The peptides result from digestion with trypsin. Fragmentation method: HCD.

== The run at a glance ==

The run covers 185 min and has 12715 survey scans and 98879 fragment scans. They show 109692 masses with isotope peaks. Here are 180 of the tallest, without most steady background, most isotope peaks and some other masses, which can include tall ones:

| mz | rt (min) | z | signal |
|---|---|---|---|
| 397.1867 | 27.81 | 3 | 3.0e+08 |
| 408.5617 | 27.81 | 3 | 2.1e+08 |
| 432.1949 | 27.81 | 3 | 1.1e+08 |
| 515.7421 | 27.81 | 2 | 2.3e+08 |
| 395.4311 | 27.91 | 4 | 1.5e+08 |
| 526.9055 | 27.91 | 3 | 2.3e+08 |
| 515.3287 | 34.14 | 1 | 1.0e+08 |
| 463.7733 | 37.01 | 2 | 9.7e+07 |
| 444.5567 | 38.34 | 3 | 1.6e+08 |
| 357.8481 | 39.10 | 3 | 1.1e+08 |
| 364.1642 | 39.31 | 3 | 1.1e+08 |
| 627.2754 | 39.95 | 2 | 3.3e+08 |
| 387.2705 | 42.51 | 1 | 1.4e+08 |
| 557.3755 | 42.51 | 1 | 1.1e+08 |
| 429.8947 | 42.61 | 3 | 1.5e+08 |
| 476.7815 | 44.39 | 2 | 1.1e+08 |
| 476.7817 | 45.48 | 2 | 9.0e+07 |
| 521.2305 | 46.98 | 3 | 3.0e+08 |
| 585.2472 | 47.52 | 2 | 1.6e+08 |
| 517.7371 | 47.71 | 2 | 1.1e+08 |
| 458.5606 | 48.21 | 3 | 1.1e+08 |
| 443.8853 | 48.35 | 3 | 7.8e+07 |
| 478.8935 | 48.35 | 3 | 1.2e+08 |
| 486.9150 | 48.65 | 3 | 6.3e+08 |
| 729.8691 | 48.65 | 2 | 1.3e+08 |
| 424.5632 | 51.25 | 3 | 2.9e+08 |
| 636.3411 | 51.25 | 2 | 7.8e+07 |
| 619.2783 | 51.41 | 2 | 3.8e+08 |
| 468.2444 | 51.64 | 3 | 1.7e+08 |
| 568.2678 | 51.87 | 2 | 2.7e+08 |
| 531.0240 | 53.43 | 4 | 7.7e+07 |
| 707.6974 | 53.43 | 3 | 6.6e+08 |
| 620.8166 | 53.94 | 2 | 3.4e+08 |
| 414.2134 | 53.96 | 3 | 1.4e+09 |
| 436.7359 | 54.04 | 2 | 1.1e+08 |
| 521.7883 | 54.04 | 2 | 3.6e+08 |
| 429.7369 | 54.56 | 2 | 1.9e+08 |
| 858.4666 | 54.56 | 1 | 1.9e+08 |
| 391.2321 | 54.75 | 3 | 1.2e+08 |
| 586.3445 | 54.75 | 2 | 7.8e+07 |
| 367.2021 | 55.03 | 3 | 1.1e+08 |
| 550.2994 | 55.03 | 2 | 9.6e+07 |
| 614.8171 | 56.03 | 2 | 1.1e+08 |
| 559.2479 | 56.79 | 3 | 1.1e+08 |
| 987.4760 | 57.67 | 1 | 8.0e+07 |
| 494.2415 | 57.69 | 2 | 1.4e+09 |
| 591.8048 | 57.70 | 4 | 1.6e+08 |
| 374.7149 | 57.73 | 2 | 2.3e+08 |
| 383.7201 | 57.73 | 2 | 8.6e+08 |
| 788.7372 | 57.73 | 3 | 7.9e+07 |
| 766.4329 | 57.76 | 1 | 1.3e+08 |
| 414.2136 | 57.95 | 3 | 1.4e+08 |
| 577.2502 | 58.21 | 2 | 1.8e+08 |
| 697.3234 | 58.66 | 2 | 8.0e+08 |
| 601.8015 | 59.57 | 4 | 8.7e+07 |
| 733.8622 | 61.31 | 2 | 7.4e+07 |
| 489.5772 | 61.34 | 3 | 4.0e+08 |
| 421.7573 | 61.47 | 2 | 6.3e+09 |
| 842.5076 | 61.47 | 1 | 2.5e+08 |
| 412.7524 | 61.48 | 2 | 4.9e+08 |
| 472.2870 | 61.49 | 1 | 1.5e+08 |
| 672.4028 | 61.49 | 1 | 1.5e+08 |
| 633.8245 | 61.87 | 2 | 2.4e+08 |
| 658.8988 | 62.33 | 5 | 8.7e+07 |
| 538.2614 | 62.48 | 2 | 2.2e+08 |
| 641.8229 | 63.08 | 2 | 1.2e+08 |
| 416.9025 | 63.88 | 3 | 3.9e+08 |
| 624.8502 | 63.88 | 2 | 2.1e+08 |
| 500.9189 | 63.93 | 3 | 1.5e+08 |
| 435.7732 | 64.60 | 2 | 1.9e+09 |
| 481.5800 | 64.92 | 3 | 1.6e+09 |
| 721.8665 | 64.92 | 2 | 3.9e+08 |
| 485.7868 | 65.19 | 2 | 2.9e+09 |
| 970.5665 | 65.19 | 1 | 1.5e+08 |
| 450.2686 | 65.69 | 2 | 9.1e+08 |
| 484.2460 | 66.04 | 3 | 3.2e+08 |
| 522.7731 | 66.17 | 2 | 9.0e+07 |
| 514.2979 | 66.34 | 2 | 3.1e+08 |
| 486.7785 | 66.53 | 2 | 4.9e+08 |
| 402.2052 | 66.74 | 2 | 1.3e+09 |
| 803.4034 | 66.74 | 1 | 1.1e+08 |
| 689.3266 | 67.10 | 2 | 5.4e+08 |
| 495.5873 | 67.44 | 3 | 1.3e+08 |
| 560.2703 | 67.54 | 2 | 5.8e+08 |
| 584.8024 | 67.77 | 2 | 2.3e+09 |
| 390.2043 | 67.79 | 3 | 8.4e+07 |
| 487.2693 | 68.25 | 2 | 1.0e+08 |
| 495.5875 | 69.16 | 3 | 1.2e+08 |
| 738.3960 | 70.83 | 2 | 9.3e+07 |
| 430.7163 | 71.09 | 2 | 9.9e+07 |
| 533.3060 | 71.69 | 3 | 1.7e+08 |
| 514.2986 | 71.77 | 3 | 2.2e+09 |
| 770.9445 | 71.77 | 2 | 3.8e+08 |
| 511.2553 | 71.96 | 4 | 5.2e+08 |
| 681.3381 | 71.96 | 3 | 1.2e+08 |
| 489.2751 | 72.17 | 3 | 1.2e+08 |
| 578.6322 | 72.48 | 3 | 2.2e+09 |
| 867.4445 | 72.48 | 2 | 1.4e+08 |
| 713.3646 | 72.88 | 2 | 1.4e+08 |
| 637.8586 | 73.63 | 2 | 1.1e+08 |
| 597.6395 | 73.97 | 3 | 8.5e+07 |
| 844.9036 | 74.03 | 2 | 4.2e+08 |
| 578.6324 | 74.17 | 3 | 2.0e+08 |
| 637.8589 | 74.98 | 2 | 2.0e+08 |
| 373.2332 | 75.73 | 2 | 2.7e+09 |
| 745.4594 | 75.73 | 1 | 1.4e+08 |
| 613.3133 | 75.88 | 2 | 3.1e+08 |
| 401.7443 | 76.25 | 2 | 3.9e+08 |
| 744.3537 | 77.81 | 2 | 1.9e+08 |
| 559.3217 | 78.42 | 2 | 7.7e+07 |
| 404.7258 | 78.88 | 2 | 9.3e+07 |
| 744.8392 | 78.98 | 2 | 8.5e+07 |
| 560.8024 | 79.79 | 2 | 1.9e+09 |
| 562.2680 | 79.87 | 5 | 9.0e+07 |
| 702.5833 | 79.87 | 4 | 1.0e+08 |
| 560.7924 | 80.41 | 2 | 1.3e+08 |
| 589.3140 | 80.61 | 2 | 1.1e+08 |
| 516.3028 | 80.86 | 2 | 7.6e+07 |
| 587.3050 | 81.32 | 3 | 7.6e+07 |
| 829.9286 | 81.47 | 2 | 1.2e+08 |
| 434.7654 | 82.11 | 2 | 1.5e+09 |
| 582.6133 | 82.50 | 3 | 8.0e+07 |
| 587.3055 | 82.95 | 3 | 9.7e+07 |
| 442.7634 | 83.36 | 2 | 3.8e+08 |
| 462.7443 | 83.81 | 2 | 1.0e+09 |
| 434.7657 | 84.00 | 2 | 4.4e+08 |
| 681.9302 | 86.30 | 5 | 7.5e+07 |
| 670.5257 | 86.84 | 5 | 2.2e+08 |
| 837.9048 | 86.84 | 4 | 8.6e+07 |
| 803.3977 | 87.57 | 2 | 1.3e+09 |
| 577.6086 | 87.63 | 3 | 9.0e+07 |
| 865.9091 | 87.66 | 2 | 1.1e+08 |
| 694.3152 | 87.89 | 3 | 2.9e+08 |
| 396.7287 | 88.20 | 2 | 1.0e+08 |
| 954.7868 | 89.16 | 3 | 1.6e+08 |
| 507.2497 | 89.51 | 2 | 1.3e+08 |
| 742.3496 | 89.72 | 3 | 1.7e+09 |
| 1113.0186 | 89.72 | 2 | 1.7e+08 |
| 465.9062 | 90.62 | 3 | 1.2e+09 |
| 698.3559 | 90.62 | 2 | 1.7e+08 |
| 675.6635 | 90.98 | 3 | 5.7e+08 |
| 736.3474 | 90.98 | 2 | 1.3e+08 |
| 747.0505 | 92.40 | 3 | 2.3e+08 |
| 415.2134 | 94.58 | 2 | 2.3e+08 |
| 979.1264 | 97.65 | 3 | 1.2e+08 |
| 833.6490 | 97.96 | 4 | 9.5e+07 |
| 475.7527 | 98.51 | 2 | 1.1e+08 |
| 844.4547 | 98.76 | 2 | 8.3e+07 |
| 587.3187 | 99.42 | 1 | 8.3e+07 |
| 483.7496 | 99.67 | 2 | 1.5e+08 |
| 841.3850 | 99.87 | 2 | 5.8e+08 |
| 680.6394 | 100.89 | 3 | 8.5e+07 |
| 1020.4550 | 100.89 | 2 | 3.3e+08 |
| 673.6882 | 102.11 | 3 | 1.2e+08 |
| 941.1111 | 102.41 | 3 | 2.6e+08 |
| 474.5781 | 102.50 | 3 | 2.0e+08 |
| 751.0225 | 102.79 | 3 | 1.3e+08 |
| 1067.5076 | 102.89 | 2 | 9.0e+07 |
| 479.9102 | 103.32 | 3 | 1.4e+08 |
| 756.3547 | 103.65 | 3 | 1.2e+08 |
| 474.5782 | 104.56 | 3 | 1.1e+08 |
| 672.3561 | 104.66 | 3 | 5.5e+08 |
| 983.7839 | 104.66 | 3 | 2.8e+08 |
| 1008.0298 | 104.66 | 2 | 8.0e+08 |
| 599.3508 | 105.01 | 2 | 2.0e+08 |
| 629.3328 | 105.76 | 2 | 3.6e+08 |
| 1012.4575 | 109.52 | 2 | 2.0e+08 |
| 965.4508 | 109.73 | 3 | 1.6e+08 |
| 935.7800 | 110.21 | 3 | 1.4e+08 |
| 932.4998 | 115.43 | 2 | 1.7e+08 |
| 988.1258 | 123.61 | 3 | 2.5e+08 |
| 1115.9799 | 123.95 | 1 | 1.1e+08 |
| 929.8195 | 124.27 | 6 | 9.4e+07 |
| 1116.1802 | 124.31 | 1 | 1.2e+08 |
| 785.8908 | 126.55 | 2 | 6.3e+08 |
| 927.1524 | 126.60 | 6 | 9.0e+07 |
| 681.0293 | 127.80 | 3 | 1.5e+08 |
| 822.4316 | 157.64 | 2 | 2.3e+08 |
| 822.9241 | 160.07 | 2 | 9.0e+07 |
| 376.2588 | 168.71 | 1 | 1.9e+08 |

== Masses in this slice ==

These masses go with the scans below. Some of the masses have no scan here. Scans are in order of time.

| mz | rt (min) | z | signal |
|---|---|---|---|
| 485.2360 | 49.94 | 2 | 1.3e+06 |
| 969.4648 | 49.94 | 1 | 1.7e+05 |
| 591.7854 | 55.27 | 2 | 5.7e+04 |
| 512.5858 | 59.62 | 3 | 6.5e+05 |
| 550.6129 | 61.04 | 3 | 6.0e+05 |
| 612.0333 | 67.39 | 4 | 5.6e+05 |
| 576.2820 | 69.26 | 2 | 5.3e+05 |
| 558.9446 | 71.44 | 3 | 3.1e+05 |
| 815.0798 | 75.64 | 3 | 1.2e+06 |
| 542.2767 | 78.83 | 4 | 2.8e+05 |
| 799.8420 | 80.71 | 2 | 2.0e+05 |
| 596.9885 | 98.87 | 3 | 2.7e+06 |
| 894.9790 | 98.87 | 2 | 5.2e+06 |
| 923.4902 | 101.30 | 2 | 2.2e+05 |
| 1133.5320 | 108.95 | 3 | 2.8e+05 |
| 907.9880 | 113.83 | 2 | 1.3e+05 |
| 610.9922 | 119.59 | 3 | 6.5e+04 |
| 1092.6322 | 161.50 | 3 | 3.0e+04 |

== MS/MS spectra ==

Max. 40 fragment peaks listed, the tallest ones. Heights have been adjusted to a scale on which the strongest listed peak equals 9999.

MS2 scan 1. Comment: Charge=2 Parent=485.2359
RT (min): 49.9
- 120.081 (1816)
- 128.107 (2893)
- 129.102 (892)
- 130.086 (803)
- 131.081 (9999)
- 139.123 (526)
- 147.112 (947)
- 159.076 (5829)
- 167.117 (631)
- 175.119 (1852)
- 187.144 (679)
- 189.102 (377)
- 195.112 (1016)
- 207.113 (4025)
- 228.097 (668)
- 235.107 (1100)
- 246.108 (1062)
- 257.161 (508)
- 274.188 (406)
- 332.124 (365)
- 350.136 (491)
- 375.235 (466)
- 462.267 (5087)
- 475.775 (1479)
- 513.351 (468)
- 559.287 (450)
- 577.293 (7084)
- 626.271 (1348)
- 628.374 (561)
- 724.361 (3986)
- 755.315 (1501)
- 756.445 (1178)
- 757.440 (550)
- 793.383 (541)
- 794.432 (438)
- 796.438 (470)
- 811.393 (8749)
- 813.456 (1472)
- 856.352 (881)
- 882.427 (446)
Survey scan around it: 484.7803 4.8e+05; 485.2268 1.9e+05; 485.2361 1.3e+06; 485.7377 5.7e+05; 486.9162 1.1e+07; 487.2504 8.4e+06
Best hit: SASFDSTVR (almost certain, 99%)
Ion assignments: 131.081 (a2), 811.393 (y7), 577.293 (y5), 159.076 (b2), 462.267 (y4), 207.113 (internal SF-CO), 724.361 (y6), 175.119 (y1), 120.081 (immonium F), 235.107 (internal SF), 246.108 (b3), 228.097 (b3-H2O), 793.383 (y7-H2O), 257.161 (y2-NH3), 350.136 (internal SFD), 375.235 (y3), 559.287 (y5-H2O), 882.427 (y8), 274.188 (y2), 332.124 (internal SFD-H2O)

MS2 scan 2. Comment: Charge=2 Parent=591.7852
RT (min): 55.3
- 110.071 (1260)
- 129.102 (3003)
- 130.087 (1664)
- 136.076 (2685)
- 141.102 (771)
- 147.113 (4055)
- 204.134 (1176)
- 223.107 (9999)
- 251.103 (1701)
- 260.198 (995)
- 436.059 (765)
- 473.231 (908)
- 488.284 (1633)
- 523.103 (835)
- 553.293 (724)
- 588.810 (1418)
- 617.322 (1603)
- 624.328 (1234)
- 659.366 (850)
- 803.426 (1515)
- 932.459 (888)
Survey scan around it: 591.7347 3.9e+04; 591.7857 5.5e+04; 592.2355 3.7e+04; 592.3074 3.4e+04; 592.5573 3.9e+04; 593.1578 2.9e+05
Best hit: SYESVE[+57.0215]GNIK (about even, 40%)
Ion assignments: 223.107 (a2), 147.113 (y1), 129.102 (y1-H2O), 136.076 (immonium Y), 251.103 (b2), 130.087 (y1-NH3), 617.322 (y5), 803.426 (y7), 260.198 (y2), 932.459 (y8)

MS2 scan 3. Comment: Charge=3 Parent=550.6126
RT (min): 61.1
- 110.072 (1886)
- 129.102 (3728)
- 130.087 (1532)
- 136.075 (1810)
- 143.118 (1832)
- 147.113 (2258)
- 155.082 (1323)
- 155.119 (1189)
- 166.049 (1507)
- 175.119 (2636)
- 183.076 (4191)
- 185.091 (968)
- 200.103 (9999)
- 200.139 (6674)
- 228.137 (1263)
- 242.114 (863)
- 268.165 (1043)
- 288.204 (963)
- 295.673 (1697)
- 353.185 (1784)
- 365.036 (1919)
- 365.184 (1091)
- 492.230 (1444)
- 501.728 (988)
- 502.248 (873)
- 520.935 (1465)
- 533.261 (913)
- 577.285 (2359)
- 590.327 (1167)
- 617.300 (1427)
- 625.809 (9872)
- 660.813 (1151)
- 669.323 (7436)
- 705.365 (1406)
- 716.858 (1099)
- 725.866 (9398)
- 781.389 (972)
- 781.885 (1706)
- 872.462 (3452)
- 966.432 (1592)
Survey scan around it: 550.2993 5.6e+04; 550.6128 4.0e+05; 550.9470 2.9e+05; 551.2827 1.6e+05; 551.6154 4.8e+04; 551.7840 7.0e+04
Best hit: AQLSPGIYDDTSARR (almost certain, 99%)
Ion assignments: 200.103 (b2), 625.809 (y11++), 725.866 (y13++), 669.323 (y12++), 183.076 (b2-NH3), 175.119 (y1), 577.285 (y10++), 136.075 (immonium Y), 353.185 (y6++), 781.885 (y14-NH3++ 13C), 295.673 (y5++), 966.432 (y8-NH3), 492.230 (y8++), 617.300 (y11-NH3++), 705.365 (y6), 155.082 (internal PG), 660.813 (y12-NH3++), 716.858 (y13-H2O++), 268.165 (internal PGI), 781.389 (y14-NH3++), 185.091 (internal SP), 242.114 (internal SPG)

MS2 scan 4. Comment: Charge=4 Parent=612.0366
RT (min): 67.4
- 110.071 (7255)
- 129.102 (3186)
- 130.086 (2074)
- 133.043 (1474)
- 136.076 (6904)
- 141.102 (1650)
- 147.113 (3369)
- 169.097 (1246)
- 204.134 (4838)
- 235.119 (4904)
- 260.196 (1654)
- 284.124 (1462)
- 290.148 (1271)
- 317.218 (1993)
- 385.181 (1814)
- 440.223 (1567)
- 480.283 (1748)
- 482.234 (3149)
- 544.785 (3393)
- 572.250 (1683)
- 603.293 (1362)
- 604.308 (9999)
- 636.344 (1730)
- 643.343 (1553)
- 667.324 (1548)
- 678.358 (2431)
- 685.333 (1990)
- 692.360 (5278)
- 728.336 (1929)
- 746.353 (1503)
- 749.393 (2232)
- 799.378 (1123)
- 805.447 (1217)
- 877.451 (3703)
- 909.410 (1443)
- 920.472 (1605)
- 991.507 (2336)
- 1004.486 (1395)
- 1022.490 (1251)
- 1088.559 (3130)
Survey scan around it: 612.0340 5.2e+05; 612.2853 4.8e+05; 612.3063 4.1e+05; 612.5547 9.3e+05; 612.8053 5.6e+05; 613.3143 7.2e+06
Best hit: SHLM[+15.9949]SLYSAC[+57.0215]SSEVPHGPVDQK (highly likely, 90%)
Ion assignments: 110.071 (immonium H), 136.076 (immonium Y), 877.451 (y8), 147.113 (y1), 129.102 (y1-H2O), 130.086 (y1-NH3), 685.333 (b6), 572.250 (b5), 643.343 (y6), 667.324 (b6-H2O), 133.043 (immonium C(cam)), 603.293 (internal PHGPVD), 799.378 (y15++)

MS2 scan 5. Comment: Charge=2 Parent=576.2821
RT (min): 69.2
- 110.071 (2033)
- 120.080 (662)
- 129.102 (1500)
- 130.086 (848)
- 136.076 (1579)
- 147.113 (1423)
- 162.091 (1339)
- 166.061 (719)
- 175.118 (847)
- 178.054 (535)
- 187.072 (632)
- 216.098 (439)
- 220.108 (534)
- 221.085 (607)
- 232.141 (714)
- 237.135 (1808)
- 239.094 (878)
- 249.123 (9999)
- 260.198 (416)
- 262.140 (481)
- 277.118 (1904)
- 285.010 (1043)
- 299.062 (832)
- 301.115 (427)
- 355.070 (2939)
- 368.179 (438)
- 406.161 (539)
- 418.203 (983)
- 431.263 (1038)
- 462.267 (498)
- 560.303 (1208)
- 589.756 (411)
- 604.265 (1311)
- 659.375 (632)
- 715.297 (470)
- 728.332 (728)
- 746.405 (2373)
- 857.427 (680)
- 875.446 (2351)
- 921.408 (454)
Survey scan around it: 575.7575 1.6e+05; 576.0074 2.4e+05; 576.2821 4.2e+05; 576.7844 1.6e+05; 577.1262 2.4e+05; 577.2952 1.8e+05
Best hit: [+26.0157]-SYESVEGNIK (more likely than not, 70%)
Ion assignments: 249.123 (a2), 746.405 (y7), 875.446 (y8), 277.118 (b2), 136.076 (immonium Y), 129.102 (y1-H2O), 147.113 (y1), 560.303 (y5), 431.263 (y4), 130.086 (y1-NH3), 187.072 (internal EG), 659.375 (y6), 406.161 (b3), 301.115 (internal EGN), 260.198 (y2)

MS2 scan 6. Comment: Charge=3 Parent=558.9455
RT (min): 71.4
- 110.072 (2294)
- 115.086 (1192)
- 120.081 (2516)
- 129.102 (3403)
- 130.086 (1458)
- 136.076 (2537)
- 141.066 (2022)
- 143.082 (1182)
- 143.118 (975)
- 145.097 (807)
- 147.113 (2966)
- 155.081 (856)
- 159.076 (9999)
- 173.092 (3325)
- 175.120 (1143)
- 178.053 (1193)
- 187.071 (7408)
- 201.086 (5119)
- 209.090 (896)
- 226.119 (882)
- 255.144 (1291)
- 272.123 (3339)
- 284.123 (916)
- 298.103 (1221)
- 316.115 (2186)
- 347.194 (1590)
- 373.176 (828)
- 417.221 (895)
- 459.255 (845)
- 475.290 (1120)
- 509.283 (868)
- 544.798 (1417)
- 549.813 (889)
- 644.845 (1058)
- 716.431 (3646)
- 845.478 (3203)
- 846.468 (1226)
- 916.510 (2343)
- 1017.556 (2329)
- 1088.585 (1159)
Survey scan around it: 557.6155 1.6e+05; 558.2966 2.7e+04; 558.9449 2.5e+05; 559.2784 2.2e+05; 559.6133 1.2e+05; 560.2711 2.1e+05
Best hit: DAEAAEATAEGALKAEK (almost certain, 99%)
Ion assignments: 159.076 (a2), 187.071 (b2), 201.086 (internal AE), 716.431 (y7), 129.102 (y1-H2O), 272.123 (internal AEA), 173.092 (internal AT), 845.478 (y8), 147.113 (y1), 916.510 (y9), 1017.556 (y10), 316.115 (b3), 347.194 (y3), 130.086 (y1-NH3), 544.798 (y11++), 298.103 (b3-H2O), 115.086 (internal AA-CO), 143.082 (internal AA), 1088.585 (y11), 475.290 (y4), 644.845 (y13++), 509.283 (y10++), 155.081 (internal AT-H2O), 145.097 (internal AT-CO)

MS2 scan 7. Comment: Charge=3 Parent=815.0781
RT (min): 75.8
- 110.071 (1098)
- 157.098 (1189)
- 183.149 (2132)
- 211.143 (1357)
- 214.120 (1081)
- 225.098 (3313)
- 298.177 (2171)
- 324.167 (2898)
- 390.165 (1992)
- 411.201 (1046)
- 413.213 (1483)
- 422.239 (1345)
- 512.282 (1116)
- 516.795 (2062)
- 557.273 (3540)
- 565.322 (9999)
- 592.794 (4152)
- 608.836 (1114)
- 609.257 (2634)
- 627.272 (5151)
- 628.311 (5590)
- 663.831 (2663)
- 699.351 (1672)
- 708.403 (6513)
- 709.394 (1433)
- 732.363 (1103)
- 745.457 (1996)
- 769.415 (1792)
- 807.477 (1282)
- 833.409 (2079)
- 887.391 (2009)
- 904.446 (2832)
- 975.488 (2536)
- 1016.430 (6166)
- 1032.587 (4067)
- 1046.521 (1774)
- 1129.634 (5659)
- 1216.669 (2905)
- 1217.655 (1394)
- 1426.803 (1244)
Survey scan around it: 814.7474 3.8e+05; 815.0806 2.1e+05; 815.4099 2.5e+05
Best hit: SHVSSEPYEPISPPQVPVVHEK via the M+1 peak (highly likely, 90%)
Ion assignments: 565.322 (y10++), 708.403 (y6), 1016.430 (b9), 1129.634 (y10), 627.272 (b6), 1032.587 (y9), 225.098 (b2), 1216.669 (y11), 324.167 (b3), 609.257 (b6-H2O), 298.177 (internal PIS), 183.149 (internal PI-CO), 516.795 (y9++), 887.391 (b8), 390.165 (internal EPY), 769.415 (y14-H2O++), 413.213 (y3), 211.143 (internal PI), 422.239 (internal PPQV), 807.477 (y7), 1426.803 (y13), 512.282 (y4), 608.836 (y11++), 110.071 (immonium H), 411.201 (b4)

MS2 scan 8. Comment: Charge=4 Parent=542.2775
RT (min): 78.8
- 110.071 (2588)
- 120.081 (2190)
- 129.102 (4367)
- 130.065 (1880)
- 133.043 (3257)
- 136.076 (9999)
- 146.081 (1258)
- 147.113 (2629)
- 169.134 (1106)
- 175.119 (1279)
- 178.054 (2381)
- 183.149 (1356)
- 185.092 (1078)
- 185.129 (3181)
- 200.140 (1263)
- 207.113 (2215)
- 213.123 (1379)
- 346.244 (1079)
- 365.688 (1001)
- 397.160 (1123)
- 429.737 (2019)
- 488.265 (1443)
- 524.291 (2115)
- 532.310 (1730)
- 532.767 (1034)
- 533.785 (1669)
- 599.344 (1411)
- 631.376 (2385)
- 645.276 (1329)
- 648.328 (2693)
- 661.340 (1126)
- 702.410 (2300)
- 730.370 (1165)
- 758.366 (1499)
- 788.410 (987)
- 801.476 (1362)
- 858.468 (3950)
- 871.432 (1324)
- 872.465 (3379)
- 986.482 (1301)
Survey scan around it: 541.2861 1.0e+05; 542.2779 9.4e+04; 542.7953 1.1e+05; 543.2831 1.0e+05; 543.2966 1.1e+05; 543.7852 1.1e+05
Best hit: AYC[+57.0215]HILLGNYC[+57.0215]VAVADAKK (almost certain, 99%)
Ion assignments: 136.076 (immonium Y), 129.102 (y1-H2O), 133.043 (immonium C(cam)), 648.328 (y12++), 147.113 (y1), 110.071 (immonium H), 631.376 (y6), 702.410 (y7), 207.113 (a2), 532.310 (y5), 758.366 (b6), 801.476 (y8), 645.276 (b5), 730.370 (a6), 346.244 (y3)

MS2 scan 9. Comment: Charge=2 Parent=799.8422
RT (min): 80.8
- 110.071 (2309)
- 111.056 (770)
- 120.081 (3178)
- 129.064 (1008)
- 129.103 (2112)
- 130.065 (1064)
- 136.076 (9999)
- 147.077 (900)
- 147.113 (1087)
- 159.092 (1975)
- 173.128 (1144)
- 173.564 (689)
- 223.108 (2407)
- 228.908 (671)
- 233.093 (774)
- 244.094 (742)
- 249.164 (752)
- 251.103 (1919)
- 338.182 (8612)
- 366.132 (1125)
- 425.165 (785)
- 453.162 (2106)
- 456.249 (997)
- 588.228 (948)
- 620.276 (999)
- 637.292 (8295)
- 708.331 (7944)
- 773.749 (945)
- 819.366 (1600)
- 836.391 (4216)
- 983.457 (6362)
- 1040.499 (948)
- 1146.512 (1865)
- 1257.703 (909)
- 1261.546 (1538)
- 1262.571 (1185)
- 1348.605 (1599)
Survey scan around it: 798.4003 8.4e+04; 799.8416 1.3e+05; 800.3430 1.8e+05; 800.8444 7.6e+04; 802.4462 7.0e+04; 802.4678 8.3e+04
Best hit: YSSDYFQAPSDYR (almost certain, 99%)
Ion assignments: 136.076 (immonium Y), 338.182 (y2), 637.292 (y5), 708.331 (y6), 983.457 (y8), 836.391 (y7), 120.081 (immonium F), 223.108 (a2), 453.162 (b4), 251.103 (b2), 1146.512 (y9), 819.366 (y7-NH3), 1261.546 (y10), 366.132 (internal SDY), 425.165 (a4), 233.093 (b2-H2O)

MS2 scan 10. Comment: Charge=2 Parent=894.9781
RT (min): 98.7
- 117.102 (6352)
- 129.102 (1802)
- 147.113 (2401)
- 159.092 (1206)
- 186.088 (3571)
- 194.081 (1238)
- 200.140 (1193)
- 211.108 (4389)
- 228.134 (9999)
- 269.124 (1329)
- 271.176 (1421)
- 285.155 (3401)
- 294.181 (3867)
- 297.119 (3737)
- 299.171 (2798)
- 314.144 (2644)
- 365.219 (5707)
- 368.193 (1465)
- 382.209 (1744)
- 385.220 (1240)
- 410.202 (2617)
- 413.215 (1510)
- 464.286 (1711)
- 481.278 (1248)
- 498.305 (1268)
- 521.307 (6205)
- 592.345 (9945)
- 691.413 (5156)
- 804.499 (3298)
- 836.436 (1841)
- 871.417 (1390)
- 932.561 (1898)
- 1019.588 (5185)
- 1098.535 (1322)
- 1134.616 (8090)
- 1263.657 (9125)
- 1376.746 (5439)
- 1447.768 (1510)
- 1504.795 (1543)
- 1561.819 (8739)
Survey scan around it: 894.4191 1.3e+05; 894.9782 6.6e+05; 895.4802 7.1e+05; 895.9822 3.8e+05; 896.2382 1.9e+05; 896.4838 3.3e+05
Best hit: VQGGALEDSQLVAGVAFK (almost certain, 99%)
Ion assignments: 228.134 (b2), 592.345 (y6), 1263.657 (y12), 1561.819 (y16), 1134.616 (y11), 521.307 (y5), 365.219 (y3), 1376.746 (y13), 1019.588 (y10), 691.413 (y7), 211.108 (b2-NH3), 294.181 (y2), 186.088 (internal QG), 285.155 (b3), 804.499 (y8), 299.171 (internal GGAL), 314.144 (internal QGGA), 147.113 (y1), 932.561 (y9), 836.436 (y17-H2O++), 129.102 (y1-H2O), 464.286 (y4), 1504.795 (y15), 413.215 (b5), 1447.768 (y14), 1098.535 (b11), 385.220 (a5), 200.140 (a2)

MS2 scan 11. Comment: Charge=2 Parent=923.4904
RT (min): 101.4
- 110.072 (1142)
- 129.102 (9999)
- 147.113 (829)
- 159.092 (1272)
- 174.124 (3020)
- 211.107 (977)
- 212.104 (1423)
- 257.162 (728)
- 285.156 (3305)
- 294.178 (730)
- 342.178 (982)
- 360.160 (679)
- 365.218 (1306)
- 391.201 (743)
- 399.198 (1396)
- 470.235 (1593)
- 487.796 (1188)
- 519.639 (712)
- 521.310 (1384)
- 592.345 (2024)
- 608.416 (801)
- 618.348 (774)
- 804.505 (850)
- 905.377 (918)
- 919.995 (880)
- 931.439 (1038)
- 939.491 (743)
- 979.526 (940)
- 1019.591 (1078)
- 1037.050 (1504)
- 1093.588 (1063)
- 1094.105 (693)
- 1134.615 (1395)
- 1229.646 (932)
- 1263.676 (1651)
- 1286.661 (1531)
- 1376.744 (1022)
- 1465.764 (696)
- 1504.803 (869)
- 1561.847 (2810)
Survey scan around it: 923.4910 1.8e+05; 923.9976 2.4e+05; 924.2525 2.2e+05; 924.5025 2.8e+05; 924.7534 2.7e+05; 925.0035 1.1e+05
Relative to scan 10, the neutral mass is about 57.02 Da heavier. Recurring here: scan 10's y5, y6, y8, y10, y11, y12, y13 and y15. Moved by the same mass: scan 10's b2 to 285.156, b3 to 342.178, b5 to 470.235.
Best hit: [+57.0215]-VQGGALEDSQLVAGVAFK (more likely than not, 70%)
Ion assignments: 129.102 (a1), 285.156 (b2), 592.345 (y6), 1263.676 (y12), 470.235 (b5), 399.198 (b4), 1134.615 (y11), 521.310 (y5), 365.218 (y3), 1019.591 (y10), 1376.744 (y13), 342.178 (b3), 1504.803 (y15), 804.505 (y8), 147.113 (y1), 294.178 (y2), 257.162 (a2)

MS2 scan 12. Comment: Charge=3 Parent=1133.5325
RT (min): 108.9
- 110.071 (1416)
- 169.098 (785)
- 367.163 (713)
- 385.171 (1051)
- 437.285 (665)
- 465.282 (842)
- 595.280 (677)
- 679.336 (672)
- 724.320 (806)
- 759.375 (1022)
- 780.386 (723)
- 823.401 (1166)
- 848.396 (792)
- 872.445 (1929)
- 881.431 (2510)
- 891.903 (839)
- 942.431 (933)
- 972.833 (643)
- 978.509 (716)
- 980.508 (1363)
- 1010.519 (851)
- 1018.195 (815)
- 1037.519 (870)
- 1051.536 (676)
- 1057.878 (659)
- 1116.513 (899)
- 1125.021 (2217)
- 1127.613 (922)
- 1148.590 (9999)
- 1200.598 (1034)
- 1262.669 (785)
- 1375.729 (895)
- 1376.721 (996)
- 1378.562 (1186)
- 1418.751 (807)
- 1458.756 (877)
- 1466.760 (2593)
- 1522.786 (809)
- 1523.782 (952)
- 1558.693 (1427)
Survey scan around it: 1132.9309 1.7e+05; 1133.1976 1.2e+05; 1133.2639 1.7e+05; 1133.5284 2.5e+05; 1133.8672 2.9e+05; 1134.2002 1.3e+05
Best hit: LNSSGGGDSDM[+15.9949]AAAQPGTEIFNLPAVTTSGSVSSR via the M+1 peak (highly likely, 85%)
Ion assignments: 1148.590 (y12), 881.431 (y9), 980.508 (y10), 1378.562 (b15), 385.171 (b4-NH3), 1376.721 (y14 13C), 1523.782 (y15 13C), 1375.729 (y14), 1010.519 (y20++), 1522.786 (y15), 169.098 (internal PA), 780.386 (y8), 1051.536 (y11), 679.336 (y7)

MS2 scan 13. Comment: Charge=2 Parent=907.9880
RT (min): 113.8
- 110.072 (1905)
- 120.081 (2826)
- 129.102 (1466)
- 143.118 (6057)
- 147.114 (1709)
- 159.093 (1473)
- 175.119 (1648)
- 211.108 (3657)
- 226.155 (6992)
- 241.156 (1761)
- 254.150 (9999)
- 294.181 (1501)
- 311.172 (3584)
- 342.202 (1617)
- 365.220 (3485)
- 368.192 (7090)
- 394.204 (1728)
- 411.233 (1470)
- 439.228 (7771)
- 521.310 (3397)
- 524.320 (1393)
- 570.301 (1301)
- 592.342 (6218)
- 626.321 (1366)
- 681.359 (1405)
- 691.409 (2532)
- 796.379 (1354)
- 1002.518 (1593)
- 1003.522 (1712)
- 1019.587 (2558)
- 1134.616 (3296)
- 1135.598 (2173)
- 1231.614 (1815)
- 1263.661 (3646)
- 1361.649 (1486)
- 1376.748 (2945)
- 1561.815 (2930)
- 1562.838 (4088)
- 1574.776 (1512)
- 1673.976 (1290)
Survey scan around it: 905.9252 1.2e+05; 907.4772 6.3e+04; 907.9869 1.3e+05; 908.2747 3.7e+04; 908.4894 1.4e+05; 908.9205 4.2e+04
Compared with scan 10, the neutral mass is about 26.02 Da heavier. The peaks in common include that scan's y5, y6, y7, y10, y11, y12, y13 and y16. Shifted by that mass: that scan's b2 to 254.150, b3 to 311.172, b5 to 439.228.
Best hit: [+26.0157]-VQGGALEDSQLVAGVAFK (highly likely, 90%)
Ion assignments: 254.150 (b2), 439.228 (b5), 368.192 (b4), 226.155 (a2), 592.342 (y6), 1263.661 (y12), 311.172 (b3), 365.220 (y3), 521.310 (y5), 1134.616 (y11), 1376.748 (y13), 1561.815 (y16), 120.081 (immonium F), 1019.587 (y10), 691.409 (y7), 147.114 (y1), 294.181 (y2), 411.233 (a5), 129.102 (y1-H2O), 681.359 (b7), 796.379 (b8)

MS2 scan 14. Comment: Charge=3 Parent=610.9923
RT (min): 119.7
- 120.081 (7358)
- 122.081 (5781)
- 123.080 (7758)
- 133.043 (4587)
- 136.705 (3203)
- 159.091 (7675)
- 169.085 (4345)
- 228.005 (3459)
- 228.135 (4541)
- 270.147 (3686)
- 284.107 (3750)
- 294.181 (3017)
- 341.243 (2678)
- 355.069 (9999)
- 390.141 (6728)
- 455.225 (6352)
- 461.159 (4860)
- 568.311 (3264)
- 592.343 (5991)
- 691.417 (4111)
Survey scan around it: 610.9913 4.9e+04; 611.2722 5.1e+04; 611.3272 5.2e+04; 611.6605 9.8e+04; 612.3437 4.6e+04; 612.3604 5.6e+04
Best hit: [+42.0106]-VQGGALEDSQLVAGVAFK (less likely, 35%)
Ion assignments: 120.081 (immonium F), 455.225 (b5), 592.343 (y6), 228.135 (internal VAG), 691.417 (y7), 270.147 (b2), 568.311 (b6), 294.181 (y2)

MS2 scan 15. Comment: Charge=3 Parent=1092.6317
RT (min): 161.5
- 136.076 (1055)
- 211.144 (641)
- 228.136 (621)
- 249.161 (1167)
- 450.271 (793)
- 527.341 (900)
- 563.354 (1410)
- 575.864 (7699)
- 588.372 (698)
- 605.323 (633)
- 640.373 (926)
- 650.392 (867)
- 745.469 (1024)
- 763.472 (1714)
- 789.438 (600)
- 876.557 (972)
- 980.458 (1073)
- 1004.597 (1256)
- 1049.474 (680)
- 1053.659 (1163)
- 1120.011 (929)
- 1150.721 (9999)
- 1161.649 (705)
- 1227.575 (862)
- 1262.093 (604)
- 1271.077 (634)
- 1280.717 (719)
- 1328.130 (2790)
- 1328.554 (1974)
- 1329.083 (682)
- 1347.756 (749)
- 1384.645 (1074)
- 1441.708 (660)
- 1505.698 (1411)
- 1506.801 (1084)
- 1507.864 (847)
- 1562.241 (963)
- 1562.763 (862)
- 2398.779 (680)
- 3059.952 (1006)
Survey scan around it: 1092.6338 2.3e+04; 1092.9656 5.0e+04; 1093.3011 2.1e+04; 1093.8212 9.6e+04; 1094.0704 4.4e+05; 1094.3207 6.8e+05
Best hit: no peptide assigned

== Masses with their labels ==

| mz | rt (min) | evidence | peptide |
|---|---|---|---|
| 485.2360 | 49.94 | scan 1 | SASFDSTVR |
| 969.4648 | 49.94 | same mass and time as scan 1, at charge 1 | SASFDSTVR |
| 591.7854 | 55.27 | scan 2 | SYESVE[+57.0215]GNIK (only a guess) |
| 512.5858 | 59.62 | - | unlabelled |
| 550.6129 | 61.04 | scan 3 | AQLSPGIYDDTSARR |
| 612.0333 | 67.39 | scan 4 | SHLM[+15.9949]SLYSAC[+57.0215]SSEVPHGPVDQK |
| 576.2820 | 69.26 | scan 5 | [+26.0157]-SYESVEGNIK (uncertain) |
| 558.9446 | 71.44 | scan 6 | DAEAAEATAEGALKAEK |
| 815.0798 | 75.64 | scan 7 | SHVSSEPYEPISPPQVPVVHEK via the M+1 peak |
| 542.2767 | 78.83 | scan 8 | AYC[+57.0215]HILLGNYC[+57.0215]VAVADAKK |
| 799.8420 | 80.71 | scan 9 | YSSDYFQAPSDYR |
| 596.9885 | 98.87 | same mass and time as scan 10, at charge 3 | VQGGALEDSQLVAGVAFK |
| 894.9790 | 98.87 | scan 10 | VQGGALEDSQLVAGVAFK |
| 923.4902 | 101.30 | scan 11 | [+57.0215]-VQGGALEDSQLVAGVAFK (uncertain) |
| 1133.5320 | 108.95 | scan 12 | LNSSGGGDSDM[+15.9949]AAAQPGTEIFNLPAVTTSGSVSSR via the M+1 peak |
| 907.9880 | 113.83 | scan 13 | [+26.0157]-VQGGALEDSQLVAGVAFK |
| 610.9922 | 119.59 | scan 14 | [+42.0106]-VQGGALEDSQLVAGVAFK (only a guess) |
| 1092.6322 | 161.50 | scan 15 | unlabelled |